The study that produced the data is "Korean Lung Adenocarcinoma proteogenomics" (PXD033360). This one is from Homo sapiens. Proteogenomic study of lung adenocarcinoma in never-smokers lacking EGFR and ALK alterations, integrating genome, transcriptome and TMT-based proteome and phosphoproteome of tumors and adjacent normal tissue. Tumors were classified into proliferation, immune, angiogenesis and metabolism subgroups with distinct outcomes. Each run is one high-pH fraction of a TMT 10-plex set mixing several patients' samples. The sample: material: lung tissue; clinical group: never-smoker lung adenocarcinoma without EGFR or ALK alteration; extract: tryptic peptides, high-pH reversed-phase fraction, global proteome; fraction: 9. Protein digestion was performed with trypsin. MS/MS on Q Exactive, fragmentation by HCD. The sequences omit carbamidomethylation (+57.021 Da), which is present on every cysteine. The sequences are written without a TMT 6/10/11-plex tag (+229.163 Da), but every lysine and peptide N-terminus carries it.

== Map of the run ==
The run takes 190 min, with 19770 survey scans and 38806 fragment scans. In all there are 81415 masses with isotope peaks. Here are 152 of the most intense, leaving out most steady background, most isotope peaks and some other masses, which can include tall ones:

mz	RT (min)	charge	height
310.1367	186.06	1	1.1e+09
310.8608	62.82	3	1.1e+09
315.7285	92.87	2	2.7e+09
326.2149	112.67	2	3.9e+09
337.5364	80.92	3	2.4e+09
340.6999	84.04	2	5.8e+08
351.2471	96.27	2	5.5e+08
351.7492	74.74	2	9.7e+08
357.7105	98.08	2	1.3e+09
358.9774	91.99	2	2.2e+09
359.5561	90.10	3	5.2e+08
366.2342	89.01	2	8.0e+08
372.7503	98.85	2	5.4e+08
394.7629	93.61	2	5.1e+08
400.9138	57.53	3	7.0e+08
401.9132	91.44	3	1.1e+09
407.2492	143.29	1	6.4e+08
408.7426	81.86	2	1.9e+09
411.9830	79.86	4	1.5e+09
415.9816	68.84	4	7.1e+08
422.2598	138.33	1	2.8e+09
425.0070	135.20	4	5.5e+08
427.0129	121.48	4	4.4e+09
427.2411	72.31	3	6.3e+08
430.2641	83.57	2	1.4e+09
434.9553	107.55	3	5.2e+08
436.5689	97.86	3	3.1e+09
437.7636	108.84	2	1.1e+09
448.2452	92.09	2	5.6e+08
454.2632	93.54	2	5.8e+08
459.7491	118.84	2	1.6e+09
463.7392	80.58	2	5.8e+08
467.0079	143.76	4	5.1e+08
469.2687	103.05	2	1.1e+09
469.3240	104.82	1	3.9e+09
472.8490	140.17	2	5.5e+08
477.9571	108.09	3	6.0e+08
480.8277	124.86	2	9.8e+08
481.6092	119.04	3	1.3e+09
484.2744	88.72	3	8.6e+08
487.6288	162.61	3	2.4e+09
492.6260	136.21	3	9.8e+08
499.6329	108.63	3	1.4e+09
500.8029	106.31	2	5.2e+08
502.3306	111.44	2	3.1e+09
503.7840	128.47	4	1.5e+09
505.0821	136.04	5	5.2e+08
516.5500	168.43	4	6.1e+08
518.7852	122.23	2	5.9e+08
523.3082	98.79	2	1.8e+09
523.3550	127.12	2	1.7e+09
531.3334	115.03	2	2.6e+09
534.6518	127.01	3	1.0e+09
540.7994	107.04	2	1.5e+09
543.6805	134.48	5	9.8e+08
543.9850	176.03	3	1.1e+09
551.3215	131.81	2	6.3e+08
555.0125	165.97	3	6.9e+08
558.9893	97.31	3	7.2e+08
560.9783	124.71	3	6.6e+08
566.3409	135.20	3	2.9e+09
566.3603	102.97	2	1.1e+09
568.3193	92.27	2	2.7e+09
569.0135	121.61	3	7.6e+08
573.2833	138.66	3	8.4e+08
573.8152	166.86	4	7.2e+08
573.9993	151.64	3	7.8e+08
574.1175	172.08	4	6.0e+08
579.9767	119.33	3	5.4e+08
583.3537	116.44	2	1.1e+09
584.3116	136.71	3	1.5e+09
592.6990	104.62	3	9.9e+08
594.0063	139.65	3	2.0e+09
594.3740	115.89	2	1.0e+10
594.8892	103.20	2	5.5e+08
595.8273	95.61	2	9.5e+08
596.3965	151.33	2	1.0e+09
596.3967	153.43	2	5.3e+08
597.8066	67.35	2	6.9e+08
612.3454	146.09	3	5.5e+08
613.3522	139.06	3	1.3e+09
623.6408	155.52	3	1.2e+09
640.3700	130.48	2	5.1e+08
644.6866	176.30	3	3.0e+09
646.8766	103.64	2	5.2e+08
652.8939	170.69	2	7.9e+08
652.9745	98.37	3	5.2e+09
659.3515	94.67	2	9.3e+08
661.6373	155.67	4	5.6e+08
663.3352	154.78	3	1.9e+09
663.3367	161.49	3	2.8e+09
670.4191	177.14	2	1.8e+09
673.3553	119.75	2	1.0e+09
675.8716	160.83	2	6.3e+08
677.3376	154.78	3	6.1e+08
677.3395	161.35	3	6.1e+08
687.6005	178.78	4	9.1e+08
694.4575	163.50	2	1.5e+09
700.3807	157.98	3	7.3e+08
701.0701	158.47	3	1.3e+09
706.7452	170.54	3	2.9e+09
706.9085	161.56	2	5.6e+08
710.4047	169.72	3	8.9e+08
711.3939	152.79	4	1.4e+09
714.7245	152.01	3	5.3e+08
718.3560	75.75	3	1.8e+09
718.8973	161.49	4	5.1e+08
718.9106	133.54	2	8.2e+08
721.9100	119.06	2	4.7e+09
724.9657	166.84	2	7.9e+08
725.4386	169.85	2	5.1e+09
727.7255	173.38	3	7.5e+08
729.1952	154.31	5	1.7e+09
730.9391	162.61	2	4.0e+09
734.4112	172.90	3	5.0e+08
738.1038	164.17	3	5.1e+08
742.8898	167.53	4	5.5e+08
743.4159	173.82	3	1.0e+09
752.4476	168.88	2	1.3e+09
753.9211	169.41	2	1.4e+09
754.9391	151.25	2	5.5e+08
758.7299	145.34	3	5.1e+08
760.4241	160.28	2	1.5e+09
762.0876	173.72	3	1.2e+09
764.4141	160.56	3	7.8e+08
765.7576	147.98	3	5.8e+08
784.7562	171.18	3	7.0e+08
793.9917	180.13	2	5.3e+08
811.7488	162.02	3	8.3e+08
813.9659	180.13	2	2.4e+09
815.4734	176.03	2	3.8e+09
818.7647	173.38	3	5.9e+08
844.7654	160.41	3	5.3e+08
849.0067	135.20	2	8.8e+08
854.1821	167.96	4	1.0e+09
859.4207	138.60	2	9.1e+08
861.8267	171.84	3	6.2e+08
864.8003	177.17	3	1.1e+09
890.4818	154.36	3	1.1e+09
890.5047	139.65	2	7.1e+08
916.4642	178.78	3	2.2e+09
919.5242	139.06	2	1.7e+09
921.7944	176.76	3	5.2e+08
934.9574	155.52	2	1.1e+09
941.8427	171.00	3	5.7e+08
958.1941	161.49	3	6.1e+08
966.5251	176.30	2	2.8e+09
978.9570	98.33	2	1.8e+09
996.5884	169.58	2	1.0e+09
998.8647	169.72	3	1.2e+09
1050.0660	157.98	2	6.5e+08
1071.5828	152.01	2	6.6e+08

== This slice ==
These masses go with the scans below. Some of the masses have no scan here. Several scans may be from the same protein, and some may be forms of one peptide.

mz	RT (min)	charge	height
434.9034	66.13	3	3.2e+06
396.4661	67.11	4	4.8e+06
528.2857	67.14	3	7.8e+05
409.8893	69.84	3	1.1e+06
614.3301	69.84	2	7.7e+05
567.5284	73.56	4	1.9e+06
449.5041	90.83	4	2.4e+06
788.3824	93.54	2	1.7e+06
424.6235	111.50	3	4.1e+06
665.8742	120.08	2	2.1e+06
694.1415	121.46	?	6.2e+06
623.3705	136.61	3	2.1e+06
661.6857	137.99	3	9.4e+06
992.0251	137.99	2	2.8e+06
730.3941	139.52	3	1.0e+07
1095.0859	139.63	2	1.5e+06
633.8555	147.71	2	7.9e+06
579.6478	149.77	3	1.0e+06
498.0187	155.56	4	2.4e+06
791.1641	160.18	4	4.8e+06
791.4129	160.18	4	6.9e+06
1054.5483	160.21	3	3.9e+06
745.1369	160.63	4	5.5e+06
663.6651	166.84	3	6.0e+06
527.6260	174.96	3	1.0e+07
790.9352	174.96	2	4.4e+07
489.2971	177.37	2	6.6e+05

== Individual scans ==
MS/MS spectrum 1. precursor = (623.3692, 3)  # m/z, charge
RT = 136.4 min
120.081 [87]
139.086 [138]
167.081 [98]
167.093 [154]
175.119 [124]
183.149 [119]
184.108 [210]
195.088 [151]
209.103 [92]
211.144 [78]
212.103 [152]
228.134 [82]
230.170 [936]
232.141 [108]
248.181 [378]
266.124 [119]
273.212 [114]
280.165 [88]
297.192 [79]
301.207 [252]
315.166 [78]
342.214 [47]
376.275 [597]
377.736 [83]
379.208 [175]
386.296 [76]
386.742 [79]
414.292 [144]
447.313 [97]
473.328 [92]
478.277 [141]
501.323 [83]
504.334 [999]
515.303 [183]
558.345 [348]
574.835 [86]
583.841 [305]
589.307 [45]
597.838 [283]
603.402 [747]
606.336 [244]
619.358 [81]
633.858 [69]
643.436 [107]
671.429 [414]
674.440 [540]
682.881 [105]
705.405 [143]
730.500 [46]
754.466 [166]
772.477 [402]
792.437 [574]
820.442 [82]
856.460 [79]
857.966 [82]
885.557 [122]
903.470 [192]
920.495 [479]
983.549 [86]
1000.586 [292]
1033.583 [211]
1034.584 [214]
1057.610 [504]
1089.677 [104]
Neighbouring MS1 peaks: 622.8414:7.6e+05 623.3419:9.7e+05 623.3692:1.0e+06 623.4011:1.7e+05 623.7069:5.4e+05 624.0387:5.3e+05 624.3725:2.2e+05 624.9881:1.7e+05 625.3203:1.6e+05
Likeliest peptide: AISGLTIDGHAVGAK 0.99
Peak identities: y1 (376.275); y2 (447.313); y3 (504.334); y4 (603.402); y5 (674.440); y8 (983.549); b1 (301.207); b2 (414.292); b3 (501.323); b4 (558.345); b5 (671.429); b6 (772.477); b7 (885.557); b8 (1000.586); b9 (1057.610); b10^2+ (597.838); b6-H2O (754.466); a1 (273.212); a2 (386.296); a3 (473.328); a5 (643.436); internal GH-CO (167.093); internal GH (195.088); internal HA (209.103); internal AVG (228.134); internal GHA (266.124); cleaved tag (230.170)

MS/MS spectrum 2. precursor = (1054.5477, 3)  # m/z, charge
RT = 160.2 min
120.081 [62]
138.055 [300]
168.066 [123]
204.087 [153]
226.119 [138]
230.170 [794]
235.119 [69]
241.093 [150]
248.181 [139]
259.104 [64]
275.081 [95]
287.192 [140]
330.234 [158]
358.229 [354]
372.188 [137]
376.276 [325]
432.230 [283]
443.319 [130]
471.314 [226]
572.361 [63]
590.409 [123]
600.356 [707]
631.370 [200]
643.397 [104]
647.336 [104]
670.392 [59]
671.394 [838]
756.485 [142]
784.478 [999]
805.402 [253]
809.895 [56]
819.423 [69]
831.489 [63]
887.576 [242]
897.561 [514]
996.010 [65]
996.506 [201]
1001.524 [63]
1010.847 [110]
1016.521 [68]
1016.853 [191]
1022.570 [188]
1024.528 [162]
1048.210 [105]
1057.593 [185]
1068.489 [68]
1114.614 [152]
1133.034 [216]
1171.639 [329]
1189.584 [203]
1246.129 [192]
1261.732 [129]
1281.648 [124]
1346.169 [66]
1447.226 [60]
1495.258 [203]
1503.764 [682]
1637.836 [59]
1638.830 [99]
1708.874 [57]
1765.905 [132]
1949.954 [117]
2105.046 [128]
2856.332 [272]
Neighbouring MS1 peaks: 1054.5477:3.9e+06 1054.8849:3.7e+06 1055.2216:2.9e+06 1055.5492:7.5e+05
Likeliest peptide: GALEALLCGGPQGACSEKVSATREEL 0.99
Peak identities: y5 (647.336); y7 (805.402); y9 (1261.732); y9^2+ (631.370); y12 (1637.836); y12^2+ (819.423); y13 (1708.874); y14 (1765.905); y16^2+ (996.010); y17^2+ (1024.528); y18 (2105.046); y20^2+ (1189.584); y21^2+ (1246.129); y22^2+ (1281.648); y23^2+ (1346.169); b1 (287.192); b2 (358.229); b3 (471.314); b4 (600.356); b5 (671.394); b6 (784.478); b7 (897.561); b8 (1057.593); b9 (1114.614); b10 (1171.639); a2 (330.234); a3 (443.319); a4 (572.361); a5 (643.397); a6 (756.485); internal PQ (226.119); internal CGG (275.081); cleaved tag (230.170); y12 iso1 (1638.830)

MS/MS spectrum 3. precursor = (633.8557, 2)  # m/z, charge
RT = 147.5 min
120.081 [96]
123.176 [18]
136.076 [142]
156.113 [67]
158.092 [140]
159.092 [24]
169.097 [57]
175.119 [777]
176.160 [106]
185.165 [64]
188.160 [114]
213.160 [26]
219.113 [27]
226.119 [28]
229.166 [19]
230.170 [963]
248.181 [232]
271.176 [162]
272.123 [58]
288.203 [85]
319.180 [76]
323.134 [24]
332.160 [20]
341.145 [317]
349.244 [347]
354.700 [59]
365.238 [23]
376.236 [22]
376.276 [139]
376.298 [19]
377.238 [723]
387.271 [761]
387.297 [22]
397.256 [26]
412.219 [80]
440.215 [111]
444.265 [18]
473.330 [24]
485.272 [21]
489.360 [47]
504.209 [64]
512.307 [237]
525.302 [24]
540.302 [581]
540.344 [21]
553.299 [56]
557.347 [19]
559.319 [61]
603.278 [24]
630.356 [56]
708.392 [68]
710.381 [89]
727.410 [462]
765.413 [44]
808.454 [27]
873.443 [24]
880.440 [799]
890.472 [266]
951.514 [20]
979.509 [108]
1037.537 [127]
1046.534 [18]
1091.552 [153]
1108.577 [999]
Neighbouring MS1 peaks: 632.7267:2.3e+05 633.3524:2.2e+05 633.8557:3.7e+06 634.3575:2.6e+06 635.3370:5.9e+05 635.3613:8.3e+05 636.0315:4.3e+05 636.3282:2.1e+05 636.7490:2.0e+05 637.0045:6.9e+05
Likeliest peptide: FYPAGDVLR 0.99
Peak identities: y1 (175.119); y2 (288.203); y3 (387.271); y5 (559.319); y6 (630.356); y7 (727.410); y8 (890.472); b1 (377.238); b2 (540.302); b4 (708.392); b5 (765.413); b6 (880.440); b7 (979.509); y1-NH3 (158.092); y2-NH3 (271.176); y4-NH3 (485.272); y7-NH3 (710.381); y8-NH3 (873.443); a1 (349.244); a2 (512.307); a7 (951.514); internal PA (169.097); internal VL-CO (185.165); internal VL (213.160); internal PAG (226.119); internal GDV (272.123); internal YPA (332.160); internal PAGD (341.145); internal PAGDV (440.215); internal PAGDVL (553.299); imm. F (120.081); imm. Y (136.076); cleaved tag (230.170)

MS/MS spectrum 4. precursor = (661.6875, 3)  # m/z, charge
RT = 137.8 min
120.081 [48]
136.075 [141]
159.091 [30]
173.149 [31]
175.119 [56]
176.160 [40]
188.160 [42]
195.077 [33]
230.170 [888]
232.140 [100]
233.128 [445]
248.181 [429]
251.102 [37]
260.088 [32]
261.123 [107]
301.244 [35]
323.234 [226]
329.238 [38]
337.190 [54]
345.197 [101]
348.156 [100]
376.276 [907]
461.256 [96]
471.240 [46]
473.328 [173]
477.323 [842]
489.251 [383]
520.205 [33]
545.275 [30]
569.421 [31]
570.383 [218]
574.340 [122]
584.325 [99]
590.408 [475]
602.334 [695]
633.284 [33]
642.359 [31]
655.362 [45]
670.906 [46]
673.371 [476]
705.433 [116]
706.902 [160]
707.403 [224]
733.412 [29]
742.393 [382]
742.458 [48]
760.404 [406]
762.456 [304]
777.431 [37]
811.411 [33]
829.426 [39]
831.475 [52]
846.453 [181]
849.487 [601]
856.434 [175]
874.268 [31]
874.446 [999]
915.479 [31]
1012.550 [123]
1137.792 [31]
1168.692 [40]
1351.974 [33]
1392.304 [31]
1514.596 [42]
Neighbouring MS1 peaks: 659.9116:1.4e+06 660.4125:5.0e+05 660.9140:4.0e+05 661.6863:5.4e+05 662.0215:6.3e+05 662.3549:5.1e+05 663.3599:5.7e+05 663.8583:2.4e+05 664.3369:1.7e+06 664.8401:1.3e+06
Likeliest peptide: DGSLASNPYSGDLTK 0.99
Peak identities: y1 (376.276); y2 (477.323); y3 (590.408); y4 (705.433); y5 (762.456); y6 (849.487); y7 (1012.550); b1 (345.197); b3 (489.251); b4 (602.334); b5 (673.371); b6 (760.404); b7 (874.446); y6-H2O (831.475); y14-NH3^2+ (811.411); b3-H2O (471.240); b4-H2O (584.325); b5-H2O (655.362); b6-H2O (742.393); b7-H2O (856.434); a3 (461.256); a4 (574.340); a7 (846.453); internal PY-CO (233.128); internal YS (251.102); internal SGD (260.088); internal PY (261.123); internal PYS (348.156); internal PYSGD (520.205); internal PYSGDL (633.284); imm. Y (136.075); cleaved tag (230.170)

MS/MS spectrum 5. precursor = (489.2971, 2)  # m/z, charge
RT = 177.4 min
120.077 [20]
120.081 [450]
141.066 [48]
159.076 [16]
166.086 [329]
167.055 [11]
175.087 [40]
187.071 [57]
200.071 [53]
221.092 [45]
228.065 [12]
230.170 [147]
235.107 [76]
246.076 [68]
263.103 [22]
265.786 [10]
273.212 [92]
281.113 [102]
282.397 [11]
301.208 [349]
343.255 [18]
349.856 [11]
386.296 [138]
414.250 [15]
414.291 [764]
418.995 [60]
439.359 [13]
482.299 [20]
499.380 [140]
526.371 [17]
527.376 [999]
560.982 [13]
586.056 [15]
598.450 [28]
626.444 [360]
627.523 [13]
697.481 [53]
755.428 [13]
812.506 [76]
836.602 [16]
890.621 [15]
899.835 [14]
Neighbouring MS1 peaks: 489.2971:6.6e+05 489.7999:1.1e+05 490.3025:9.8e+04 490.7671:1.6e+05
Likeliest peptide: ALLVADF 0.98
Peak identities: y1 (166.086); y2 (281.113); b1 (301.208); b2 (414.291); b3 (527.376); b4 (626.444); b5 (697.481); b6 (812.506); y2-H2O (263.103); a1 (273.212); a2 (386.296); a3 (499.380); a4 (598.450); internal AD-CO (159.076); internal AD (187.071); imm. F (120.081); cleaved tag (230.170)

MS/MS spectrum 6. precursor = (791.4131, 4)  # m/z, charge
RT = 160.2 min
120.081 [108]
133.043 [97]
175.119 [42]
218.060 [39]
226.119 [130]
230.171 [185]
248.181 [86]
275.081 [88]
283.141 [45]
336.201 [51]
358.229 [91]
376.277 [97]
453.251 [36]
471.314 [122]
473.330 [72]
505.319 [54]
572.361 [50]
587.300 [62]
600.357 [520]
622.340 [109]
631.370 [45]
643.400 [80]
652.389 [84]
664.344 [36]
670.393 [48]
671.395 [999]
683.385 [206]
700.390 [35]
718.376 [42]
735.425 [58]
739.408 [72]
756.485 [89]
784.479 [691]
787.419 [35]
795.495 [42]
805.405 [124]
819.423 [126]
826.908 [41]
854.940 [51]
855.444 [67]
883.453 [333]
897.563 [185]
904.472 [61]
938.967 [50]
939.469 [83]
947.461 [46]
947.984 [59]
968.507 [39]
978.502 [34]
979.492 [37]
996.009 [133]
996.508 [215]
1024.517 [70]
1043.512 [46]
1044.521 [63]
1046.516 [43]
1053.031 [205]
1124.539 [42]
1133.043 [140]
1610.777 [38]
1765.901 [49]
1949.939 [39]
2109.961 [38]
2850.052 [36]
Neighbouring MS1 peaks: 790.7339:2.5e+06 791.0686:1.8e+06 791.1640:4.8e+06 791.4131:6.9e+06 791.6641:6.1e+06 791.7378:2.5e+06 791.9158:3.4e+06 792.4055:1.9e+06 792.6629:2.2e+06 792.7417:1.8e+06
Likeliest peptide: GALEALLCGGPQGACSEKVSATREEL with an M+1 precursor 0.99
Peak identities: y6 (718.376); y7 (805.405); y8 (904.472); y9^2+ (631.370); y11^2+ (739.408); y12^2+ (819.423); y13^2+ (854.940); y14 (1765.901); y14^2+ (883.453); y16^2+ (996.009); y16^3+ (664.344); y17^2+ (1024.517); y18^2+ (1053.031); y19^2+ (1133.043); b2 (358.229); b3 (471.314); b4 (600.357); b5 (671.395); b6 (784.479); b7 (897.563); y15-NH3^2+ (938.967); y18-NH3^2+ (1044.521); y19-NH3^2+ (1124.539); a4 (572.361); a5 (643.400); a6 (756.485); internal CG (218.060); internal PQ (226.119); internal CGG (275.081); internal GPQ (283.141); imm. C(cam) (133.043); cleaved tag (230.171); y13^2+ iso1 (855.444); y15-NH3^2+ iso1 (939.469); y16^2+ iso1 (996.508)

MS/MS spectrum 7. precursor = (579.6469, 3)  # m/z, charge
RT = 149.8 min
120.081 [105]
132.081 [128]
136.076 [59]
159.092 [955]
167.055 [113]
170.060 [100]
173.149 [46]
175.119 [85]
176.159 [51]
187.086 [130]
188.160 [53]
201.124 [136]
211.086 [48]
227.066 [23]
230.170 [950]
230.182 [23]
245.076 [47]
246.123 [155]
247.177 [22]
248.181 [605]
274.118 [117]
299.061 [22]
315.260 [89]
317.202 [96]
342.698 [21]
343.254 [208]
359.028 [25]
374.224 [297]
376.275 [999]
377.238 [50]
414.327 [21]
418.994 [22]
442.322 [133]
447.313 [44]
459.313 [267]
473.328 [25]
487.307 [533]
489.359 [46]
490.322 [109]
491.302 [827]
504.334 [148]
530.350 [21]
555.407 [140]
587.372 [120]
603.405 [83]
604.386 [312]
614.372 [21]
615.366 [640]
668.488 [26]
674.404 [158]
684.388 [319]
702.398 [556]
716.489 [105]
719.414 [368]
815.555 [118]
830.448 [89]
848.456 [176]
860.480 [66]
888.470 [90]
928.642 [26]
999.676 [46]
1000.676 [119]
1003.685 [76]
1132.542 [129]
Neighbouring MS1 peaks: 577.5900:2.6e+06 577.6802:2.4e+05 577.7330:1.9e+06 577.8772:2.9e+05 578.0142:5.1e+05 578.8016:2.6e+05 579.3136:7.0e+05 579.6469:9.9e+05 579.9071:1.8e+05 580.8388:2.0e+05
Likeliest peptide: not identified

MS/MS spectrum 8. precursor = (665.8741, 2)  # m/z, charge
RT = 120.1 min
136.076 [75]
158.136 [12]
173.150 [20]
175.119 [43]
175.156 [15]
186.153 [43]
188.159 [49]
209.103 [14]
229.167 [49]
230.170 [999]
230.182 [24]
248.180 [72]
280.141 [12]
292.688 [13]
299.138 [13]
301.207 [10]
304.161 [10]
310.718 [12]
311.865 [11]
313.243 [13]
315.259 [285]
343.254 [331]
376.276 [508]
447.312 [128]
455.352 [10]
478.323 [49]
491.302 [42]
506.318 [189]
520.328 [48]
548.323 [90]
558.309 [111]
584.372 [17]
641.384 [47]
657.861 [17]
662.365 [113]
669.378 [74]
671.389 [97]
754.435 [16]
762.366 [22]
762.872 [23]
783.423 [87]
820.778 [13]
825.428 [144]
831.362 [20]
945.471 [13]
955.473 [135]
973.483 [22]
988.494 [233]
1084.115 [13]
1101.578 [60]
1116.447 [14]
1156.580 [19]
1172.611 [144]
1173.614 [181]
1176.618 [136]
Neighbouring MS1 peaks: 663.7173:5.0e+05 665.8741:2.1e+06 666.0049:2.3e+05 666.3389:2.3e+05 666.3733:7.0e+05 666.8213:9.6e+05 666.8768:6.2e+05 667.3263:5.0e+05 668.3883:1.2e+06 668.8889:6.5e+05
Likeliest peptide: IYYNGDK 0.99
Peak identities: y1 (376.276); y2 (491.302); y3 (548.323); y4 (662.365); y5 (825.428); y6 (988.494); b1 (343.254); b2 (506.318); b3 (669.378); b4 (783.423); b6 (955.473); a1 (315.259); a2 (478.323); a3 (641.384); imm. Y (136.076); cleaved tag (230.170)

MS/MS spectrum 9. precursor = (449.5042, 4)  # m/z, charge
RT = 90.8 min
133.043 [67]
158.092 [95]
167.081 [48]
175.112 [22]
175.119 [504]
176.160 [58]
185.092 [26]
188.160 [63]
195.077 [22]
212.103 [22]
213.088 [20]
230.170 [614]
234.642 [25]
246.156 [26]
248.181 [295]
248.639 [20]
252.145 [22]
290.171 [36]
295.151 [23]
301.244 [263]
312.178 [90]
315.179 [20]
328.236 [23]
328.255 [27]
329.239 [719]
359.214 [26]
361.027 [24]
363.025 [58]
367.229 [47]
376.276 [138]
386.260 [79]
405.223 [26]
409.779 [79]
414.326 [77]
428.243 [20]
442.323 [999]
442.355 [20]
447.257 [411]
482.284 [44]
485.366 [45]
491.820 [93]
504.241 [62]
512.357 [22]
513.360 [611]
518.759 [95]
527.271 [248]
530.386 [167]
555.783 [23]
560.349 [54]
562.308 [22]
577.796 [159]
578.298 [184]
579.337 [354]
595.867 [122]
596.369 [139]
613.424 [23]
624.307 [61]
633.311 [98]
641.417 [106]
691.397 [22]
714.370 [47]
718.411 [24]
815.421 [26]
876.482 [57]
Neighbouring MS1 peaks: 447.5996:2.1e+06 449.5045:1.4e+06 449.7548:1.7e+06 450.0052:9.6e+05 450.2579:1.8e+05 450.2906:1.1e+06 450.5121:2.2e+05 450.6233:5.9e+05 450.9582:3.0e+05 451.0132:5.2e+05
Likeliest peptide: VLAQTCGTRPGLHR 0.99
Peak identities: y1 (175.119); y2 (312.178); y4 (482.284); y5 (579.337); y5^2+ (290.171); y8^2+ (447.257); y9^2+ (527.271); y10^2+ (577.796); b1 (329.239); b2 (442.323); b3 (513.360); b4 (641.417); y1-NH3 (158.092); y2-NH3 (295.151); y5-NH3 (562.308); y6-NH3 (718.411); y8-NH3 (876.482); y9-NH3^2+ (518.759); y11-NH3^2+ (633.311); a1 (301.244); a2 (414.326); a3 (485.366); a4 (613.424); internal GTR (315.179); internal PGLH (405.223); imm. C(cam) (133.043); cleaved tag (230.170); y10^2+ iso1 (578.298)

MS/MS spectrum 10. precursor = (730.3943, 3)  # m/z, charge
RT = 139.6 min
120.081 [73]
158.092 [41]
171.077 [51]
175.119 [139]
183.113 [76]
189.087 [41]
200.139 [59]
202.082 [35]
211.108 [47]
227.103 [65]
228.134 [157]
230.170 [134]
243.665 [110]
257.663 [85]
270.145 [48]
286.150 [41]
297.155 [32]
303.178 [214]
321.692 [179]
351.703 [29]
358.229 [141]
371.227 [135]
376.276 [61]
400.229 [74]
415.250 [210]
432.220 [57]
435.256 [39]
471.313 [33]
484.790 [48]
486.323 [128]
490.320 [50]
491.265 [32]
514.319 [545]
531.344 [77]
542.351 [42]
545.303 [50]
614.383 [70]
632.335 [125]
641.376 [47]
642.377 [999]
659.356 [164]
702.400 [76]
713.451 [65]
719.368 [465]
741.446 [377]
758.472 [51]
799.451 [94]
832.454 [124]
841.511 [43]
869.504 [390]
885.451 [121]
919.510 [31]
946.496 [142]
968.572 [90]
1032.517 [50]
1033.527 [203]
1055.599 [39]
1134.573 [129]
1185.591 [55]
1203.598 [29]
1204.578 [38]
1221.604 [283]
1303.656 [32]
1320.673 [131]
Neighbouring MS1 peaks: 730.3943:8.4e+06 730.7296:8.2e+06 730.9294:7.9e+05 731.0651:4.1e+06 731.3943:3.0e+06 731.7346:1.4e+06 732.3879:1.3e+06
Likeliest peptide: QGVQVQVSTSNISSLEGAR 0.99
Peak identities: y1 (175.119); y3 (303.178); y4 (432.220); y5 (545.303); y6 (632.335); y7 (719.368); y8 (832.454); y9 (946.496); y10 (1033.527); y11 (1134.573); y12 (1221.604); y13 (1320.673); b1 (358.229); b2 (415.250); b3 (514.319); b4 (642.377); b5 (741.446); b6 (869.504); b7 (968.572); b8 (1055.599); y1-NH3 (158.092); y3-NH3 (286.150); y12-H2O (1203.598); y12-NH3 (1204.578); y13-NH3 (1303.656); a3 (486.323); a4 (614.383); a5 (713.451); a6 (841.511); internal ST-H2O (171.077); internal ST (189.087); internal VQ-CO (200.139); internal SN (202.082); internal VQ (228.134); cleaved tag (230.170)

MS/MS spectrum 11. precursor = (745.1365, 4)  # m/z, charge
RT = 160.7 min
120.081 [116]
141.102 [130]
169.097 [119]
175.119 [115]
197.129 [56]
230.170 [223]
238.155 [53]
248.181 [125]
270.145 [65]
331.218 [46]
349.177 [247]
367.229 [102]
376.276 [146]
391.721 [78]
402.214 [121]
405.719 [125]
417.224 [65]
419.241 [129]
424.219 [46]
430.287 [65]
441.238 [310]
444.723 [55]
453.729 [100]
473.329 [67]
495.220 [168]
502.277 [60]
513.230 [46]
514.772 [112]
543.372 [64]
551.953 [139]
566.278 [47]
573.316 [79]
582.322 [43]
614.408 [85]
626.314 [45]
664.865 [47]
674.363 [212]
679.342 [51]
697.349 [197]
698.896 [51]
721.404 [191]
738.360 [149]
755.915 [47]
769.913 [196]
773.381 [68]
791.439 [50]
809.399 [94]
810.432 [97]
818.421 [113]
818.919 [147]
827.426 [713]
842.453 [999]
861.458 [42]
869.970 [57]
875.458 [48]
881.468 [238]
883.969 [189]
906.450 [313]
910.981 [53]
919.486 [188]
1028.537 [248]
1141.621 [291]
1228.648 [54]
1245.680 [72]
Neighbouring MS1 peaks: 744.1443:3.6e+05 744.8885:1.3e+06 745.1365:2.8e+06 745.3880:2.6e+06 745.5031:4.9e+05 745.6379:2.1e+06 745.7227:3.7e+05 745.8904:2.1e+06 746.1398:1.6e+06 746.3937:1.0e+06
Likeliest peptide: HSQDLAFLSM[Oxidation]LNDIAAVPATAM[Oxidation]PFR 0.99
Peak identities: y1 (175.119); y3 (419.241); y4 (566.278); y6 (738.360); y7 (809.399); y8 (906.450); y8^2+ (453.729); b1 (367.229); b3 (582.322); b4 (697.349); b4^2+ (349.177); b5 (810.432); b5^2+ (405.719); b6 (881.468); b6^2+ (441.238); b7 (1028.537); b7^2+ (514.772); b8 (1141.621); b9 (1228.648); y3-NH3 (402.214); y4-CH4SO (502.277); y5-CH4SO (573.316); y6-CH4SO (674.363); y8-CH4SO (842.453); y8-H2O^2+ (444.723); b4-H2O (679.342); internal PAT (270.145); imm. F (120.081); cleaved tag (230.170)

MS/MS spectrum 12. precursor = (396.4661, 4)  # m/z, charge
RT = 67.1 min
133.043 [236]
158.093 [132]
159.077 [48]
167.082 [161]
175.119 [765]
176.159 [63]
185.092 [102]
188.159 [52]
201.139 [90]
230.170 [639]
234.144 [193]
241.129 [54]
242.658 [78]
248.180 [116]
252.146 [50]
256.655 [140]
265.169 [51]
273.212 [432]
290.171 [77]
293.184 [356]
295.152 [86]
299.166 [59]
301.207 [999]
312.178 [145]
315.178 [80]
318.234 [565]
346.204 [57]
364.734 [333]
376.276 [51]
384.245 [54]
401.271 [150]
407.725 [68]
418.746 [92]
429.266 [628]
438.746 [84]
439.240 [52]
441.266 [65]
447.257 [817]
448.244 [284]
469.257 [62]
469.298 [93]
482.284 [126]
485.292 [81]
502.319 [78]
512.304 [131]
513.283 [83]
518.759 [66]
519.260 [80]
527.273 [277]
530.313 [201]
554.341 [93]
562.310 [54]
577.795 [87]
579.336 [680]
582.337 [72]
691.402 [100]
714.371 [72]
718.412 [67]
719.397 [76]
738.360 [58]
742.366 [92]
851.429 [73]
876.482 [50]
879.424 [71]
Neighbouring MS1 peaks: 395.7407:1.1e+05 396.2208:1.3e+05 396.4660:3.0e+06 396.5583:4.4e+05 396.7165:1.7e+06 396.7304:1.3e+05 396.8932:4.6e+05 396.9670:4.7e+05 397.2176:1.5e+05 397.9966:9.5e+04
Relative to scan 9, this peptide measures about 212.15 Da lighter. Shared peaks include scan 9's y1, y2, y4, y5, y5^2+, y8^2+, y9^2+ and y10^2+. Shifted by that mass: scan 9's b3 to 301.207 (b1 here), b4 to 429.266 (b2 here).
Likeliest peptide: AQTCGTRPGLHR 0.99
Peak identities: y1 (175.119); y2 (312.178); y4 (482.284); y5 (579.336); y5^2+ (290.171); y7^2+ (418.746); y8^2+ (447.257); y9^2+ (527.273); y10^2+ (577.795); b1 (301.207); b2 (429.266); b3 (530.313); y1-NH3 (158.093); y2-NH3 (295.152); y5-NH3 (562.310); y6-NH3 (718.412); y8-NH3 (876.482); y8-NH3^2+ (438.746); y9-NH3^2+ (518.759); b3-H2O (512.304); b3-NH3 (513.283); a1 (273.212); a2 (401.271); a3 (502.319); internal GT (159.077); internal GTR (315.178); imm. C(cam) (133.043); cleaved tag (230.170); y9-NH3^2+ iso1 (519.260)

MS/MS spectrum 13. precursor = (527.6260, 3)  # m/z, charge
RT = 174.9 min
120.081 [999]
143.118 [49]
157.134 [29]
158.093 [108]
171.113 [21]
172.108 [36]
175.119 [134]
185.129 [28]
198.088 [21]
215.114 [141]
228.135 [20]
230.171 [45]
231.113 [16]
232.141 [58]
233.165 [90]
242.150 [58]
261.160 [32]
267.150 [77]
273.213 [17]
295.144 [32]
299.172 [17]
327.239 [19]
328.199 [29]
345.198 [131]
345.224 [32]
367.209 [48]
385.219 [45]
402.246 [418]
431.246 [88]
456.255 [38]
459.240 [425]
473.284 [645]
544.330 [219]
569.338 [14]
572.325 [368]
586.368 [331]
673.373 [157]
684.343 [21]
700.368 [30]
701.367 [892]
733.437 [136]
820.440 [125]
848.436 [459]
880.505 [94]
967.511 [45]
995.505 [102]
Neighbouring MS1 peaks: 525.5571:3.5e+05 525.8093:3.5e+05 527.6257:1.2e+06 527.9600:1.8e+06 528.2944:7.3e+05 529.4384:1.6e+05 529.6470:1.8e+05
Likeliest peptide: DNLEFFLAGIGR 0.99
Peak identities: y1 (175.119); y2 (232.141); y3 (345.224); y4 (402.246); y5 (473.284); y6 (586.368); y7 (733.437); y8 (880.505); b1 (345.198); b2 (459.240); b3 (572.325); b4 (701.367); b5 (848.436); b6 (995.505); y1-NH3 (158.093); y2-NH3 (215.114); y3-NH3 (328.199); y4-NH3 (385.219); y5-NH3 (456.255); y6-NH3 (569.338); b4-NH3 (684.343); a2 (431.246); a3 (544.330); a4 (673.373); a5 (820.440); a6 (967.511); internal GI-CO (143.118); internal LA-CO (157.134); internal GI (171.113); internal LA (185.129); internal NL (228.135); internal FL-CO (233.165); internal LAG (242.150); internal FL (261.160); internal FF-CO (267.150); internal FF (295.144); internal AGIG (299.172); imm. F (120.081); cleaved tag (230.171)

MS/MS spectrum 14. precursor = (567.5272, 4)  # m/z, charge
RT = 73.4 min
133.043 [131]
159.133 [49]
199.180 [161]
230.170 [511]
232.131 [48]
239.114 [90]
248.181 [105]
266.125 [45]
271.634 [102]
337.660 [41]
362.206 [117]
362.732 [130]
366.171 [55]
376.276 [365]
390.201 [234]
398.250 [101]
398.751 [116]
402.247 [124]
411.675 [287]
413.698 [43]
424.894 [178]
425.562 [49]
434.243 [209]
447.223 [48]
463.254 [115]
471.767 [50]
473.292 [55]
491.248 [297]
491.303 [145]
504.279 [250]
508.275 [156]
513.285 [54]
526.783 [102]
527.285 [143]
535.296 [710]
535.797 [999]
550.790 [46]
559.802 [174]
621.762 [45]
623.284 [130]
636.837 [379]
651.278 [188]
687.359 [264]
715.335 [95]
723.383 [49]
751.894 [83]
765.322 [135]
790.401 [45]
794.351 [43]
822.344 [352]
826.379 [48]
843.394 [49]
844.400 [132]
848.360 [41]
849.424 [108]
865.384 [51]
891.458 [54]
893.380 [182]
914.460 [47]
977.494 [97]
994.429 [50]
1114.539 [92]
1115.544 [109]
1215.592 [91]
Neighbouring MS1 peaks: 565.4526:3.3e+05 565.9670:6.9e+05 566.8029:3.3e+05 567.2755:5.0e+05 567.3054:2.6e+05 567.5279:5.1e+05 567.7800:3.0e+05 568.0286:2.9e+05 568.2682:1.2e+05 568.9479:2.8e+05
Likeliest peptide: CTCNGATHQVTCRDK with an M+1 precursor 0.99
Peak identities: y1 (376.276); y2 (491.303); y6^2+ (504.279); y8^2+ (636.837); y8^3+ (424.894); y9^2+ (687.359); b1 (390.201); b2 (491.248); b3 (651.278); b4 (765.322); b5 (822.344); b6 (893.380); b7 (994.429); y2-H2O (473.292); y4-NH3 (790.401); y5-NH3 (891.458); b9-NH3^2+ (621.762); a1 (362.206); a2 (463.254); a3 (623.284); a5 (794.351); a6 (865.384); imm. C(cam) (133.043); cleaved tag (230.170)

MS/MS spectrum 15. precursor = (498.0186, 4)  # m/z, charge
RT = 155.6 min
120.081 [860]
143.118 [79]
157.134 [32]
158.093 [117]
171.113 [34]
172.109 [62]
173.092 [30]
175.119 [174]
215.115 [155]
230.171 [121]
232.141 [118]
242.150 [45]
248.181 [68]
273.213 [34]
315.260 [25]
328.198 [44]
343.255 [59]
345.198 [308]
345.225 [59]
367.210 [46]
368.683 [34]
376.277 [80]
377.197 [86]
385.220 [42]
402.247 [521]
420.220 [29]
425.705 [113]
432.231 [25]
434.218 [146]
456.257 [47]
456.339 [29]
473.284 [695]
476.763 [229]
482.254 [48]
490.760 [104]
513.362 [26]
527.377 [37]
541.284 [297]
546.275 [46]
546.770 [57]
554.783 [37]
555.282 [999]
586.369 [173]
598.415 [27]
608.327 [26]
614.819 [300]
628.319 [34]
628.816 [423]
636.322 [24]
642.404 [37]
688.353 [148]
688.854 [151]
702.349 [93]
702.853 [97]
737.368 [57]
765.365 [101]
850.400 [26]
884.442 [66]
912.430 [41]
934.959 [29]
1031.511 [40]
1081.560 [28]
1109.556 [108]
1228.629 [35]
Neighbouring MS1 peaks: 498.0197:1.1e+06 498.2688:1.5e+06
Relative to scan 13, this peptide measures about 408.19 Da heavier. Shared peaks include that scan's b1, y1, y2, y3, y4, y5 and y6. Moved by the same mass: that scan's b4 to 1109.556 (b7 here).
Likeliest peptide: DHRDNLEFFLAGIGR 0.99
Peak identities: y1 (175.119); y2 (232.141); y3 (345.225); y4 (402.247); y5 (473.284); y6 (586.369); b1 (345.198); b2 (482.254); b4^2+ (377.197); b5^2+ (434.218); b6^2+ (490.760); b7 (1109.556); b7^2+ (555.282); b8^2+ (628.816); b9^2+ (702.349); y1-NH3 (158.093); y2-NH3 (215.115); y3-NH3 (328.198); y4-NH3 (385.220); y5-NH3 (456.257); b4-NH3^2+ (368.683); b5-NH3 (850.400); b5-NH3^2+ (425.705); b7-H2O^2+ (546.275); b7-NH3^2+ (546.770); a7 (1081.560); internal GI-CO (143.118); internal GI (171.113); internal LAG (242.150); imm. F (120.081); cleaved tag (230.171); b9^2+ iso1 (702.853)

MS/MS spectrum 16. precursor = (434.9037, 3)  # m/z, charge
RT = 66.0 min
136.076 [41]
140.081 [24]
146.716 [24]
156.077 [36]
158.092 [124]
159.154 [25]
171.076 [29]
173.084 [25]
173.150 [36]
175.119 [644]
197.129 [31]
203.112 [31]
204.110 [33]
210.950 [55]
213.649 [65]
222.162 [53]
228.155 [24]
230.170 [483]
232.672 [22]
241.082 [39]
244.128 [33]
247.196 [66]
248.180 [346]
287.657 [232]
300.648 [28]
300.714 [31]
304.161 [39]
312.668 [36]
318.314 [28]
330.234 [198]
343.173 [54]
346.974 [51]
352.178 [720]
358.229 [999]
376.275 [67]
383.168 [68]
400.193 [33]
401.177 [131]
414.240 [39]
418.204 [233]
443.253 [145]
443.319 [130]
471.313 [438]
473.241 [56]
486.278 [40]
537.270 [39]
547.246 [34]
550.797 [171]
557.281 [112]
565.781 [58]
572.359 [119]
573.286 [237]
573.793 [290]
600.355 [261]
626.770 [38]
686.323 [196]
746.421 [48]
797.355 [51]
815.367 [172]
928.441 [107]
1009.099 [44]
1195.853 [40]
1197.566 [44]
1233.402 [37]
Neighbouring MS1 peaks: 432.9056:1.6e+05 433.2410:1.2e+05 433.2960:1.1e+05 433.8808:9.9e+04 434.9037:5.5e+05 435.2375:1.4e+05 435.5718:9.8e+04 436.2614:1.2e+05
Likeliest peptide: QIEERNER 0.99
Peak identities: y1 (175.119); y2 (304.161); y3 (418.204); y4^2+ (287.657); y5^2+ (352.178); y7^2+ (473.241); b1 (358.229); b2 (471.313); b3 (600.355); b5^2+ (443.253); y1-NH3 (158.092); y3-H2O (400.193); y3-NH3 (401.177); y4-NH3 (557.281); y5-NH3 (686.323); y5-H2O^2+ (343.173); y6-NH3 (815.367); y7-NH3 (928.441); a1 (330.234); a2 (443.319); a3 (572.359); cleaved tag (230.170)

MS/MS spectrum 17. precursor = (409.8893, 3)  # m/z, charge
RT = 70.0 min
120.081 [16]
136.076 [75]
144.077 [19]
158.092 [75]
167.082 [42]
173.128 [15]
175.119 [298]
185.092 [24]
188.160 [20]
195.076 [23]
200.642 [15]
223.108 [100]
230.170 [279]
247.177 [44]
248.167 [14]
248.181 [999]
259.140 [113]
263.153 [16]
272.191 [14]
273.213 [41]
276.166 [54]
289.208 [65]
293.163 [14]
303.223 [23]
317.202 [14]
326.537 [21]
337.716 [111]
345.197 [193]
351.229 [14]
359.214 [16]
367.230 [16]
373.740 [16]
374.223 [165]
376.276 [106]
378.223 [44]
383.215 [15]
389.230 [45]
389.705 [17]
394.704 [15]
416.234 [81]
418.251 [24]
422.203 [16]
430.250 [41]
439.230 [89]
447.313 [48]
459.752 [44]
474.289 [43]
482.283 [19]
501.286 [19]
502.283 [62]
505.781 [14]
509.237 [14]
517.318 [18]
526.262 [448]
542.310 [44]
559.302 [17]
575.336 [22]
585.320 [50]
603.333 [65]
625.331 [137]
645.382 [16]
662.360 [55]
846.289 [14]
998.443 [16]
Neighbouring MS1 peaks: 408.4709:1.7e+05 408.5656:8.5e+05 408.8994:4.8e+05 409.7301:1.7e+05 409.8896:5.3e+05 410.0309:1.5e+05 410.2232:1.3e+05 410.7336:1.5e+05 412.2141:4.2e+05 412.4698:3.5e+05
Likeliest peptide: GSQTVSYTR 0.99
Peak identities: y1 (175.119); y2 (276.166); y3 (439.230); y4 (526.262); y5 (625.331); b2 (374.223); b3 (502.283); b4 (603.333); y1-NH3 (158.092); y2-NH3 (259.140); y3-NH3 (422.203); y4-NH3 (509.237); b4-H2O (585.320); a3 (474.289); a4 (575.336); imm. Y (136.076); cleaved tag (230.170)

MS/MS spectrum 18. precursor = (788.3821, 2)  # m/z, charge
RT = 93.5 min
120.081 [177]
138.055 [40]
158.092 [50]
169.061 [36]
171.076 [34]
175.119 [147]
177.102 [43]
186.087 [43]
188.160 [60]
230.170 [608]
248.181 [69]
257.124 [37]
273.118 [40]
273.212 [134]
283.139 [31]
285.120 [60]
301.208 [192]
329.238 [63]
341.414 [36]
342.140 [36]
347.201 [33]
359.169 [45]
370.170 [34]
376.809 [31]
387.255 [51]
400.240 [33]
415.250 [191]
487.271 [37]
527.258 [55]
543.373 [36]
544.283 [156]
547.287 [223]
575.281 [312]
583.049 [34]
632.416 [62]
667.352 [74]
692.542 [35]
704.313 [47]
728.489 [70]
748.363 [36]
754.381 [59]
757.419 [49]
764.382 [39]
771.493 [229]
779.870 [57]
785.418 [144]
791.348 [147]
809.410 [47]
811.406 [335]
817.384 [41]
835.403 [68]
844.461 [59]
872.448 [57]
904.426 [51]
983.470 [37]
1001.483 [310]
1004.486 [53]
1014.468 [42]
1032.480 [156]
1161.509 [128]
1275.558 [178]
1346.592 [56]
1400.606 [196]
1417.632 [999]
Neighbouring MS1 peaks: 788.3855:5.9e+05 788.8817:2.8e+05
Likeliest peptide: ANCPLSCPANSR 0.99
Peak identities: y1 (175.119); y5 (544.283); y6 (704.313); y7 (791.348); y8 (904.426); y9 (1001.483); y10 (1161.509); y11 (1275.558); b1 (301.208); b2 (415.250); b3 (575.281); b5 (785.418); b6 (872.448); b7 (1032.480); y1-NH3 (158.092); y3-NH3 (359.169); y5-NH3 (527.258); y9-H2O (983.470); b7-H2O (1014.468); a1 (273.212); a2 (387.255); a3 (547.287); a5 (757.419); a7 (1004.486); p-NH3^2+ (779.870); internal AN (186.087); internal ANS (273.118); internal PAN (283.139); internal PANS (370.170); cleaved tag (230.170)

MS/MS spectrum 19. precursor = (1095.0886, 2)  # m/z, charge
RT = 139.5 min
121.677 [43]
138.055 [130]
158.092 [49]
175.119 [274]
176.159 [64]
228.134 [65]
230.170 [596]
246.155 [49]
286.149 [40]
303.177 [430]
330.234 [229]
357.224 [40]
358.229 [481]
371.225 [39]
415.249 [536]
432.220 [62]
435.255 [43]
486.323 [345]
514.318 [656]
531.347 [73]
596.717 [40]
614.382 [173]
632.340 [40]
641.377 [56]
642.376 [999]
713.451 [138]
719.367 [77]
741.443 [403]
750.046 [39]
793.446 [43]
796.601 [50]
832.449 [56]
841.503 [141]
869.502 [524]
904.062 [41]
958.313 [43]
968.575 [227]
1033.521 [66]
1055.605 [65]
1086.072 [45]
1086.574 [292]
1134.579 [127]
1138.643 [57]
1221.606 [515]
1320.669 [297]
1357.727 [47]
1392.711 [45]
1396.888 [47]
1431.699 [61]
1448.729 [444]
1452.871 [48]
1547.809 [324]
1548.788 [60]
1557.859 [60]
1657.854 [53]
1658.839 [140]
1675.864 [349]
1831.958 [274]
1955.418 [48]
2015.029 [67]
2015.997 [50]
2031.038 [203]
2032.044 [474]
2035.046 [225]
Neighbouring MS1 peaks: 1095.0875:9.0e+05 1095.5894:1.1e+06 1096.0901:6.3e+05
The same neutral mass as scan 10, in a different charge state and at about the same time. The peaks in common include scan 10's y4, y6, y7, y8, y10, y11, y12 and y13.
Likeliest peptide: QGVQVQVSTSNISSLEGAR 0.99
Peak identities: y1 (175.119); y2 (246.155); y3 (303.177); y4 (432.220); y6 (632.340); y7 (719.367); y8 (832.449); y10 (1033.521); y11 (1134.579); y12 (1221.606); y13 (1320.669); y14 (1448.729); y15 (1547.809); y16 (1675.864); y18 (1831.958); b1 (358.229); b2 (415.249); b3 (514.318); b4 (642.376); b5 (741.443); b6 (869.502); b7 (968.575); b8 (1055.605); b11 (1357.727); b13 (1557.859); y1-NH3 (158.092); y3-NH3 (286.149); y14-NH3 (1431.699); y16-H2O (1657.854); y16-NH3 (1658.839); b9-H2O (1138.643); a1 (330.234); a3 (486.323); a4 (614.382); a5 (713.451); a6 (841.503); p-H2O^2+ (1086.072); p-NH3^2+ (1086.574); internal VQ (228.134); cleaved tag (230.170)

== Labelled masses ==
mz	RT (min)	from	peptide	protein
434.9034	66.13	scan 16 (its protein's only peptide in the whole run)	QIEERNER	TTC1 (rests on one peptide)
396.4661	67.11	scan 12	AQTCGTRPGLHR	FCGBP
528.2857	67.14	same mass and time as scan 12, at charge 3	AQTCGTRPGLHR	FCGBP
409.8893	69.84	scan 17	GSQTVSYTR	FCGBP
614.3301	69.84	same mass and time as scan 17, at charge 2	GSQTVSYTR	FCGBP
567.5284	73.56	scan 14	CTCNGATHQVTCRDK with an M+1 precursor	FCGBP
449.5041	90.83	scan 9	VLAQTCGTRPGLHR	FCGBP
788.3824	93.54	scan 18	ANCPLSCPANSR	FCGBP
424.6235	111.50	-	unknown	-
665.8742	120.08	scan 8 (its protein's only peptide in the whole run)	IYYNGDK	F13B (rests on one peptide)
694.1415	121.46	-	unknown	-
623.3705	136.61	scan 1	AISGLTIDGHAVGAK	FCGBP
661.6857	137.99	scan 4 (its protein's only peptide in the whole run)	DGSLASNPYSGDLTK	UBAP2L (rests on one peptide)
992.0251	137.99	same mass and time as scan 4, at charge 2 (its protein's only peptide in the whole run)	DGSLASNPYSGDLTK	UBAP2L (rests on one peptide)
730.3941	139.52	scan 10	QGVQVQVSTSNISSLEGAR	FASN
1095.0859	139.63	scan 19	QGVQVQVSTSNISSLEGAR	FASN
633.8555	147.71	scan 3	FYPAGDVLR	FCGBP
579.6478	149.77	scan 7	unknown	-
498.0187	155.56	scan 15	DHRDNLEFFLAGIGR	FASN
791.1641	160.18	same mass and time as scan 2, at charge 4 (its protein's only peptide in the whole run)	GALEALLCGGPQGACSEKVSATREEL	MZB1 (rests on one peptide)
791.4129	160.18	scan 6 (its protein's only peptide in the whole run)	GALEALLCGGPQGACSEKVSATREEL with an M+1 precursor	MZB1 (rests on one peptide)
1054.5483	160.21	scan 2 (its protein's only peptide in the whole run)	GALEALLCGGPQGACSEKVSATREEL	MZB1 (rests on one peptide)
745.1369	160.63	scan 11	HSQDLAFLSM[Oxidation]LNDIAAVPATAM[Oxidation]PFR	FASN
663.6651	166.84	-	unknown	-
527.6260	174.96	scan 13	DNLEFFLAGIGR	FASN
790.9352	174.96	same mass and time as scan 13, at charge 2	DNLEFFLAGIGR	FASN
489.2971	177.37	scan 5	ALLVADF	FCGBP

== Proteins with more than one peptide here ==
- Scans 1, 3, 5, 9, 12, 14, 17 and 18: 8 peptides of IgGFc-binding protein (FCGBP, Q9Y6R7). These scans cover residues 184-192, 366-380, 739-750, 824-838, 913-921, 1277-1290 and 1781-1787 of its 5405 residues.
- Scans 10, 11, 13, 15 and 19: 4 peptides of Fatty acid synthase (FASN, P49327). These scans cover residues 444-468, 788-802 and 1935-1953 of its 2511 residues.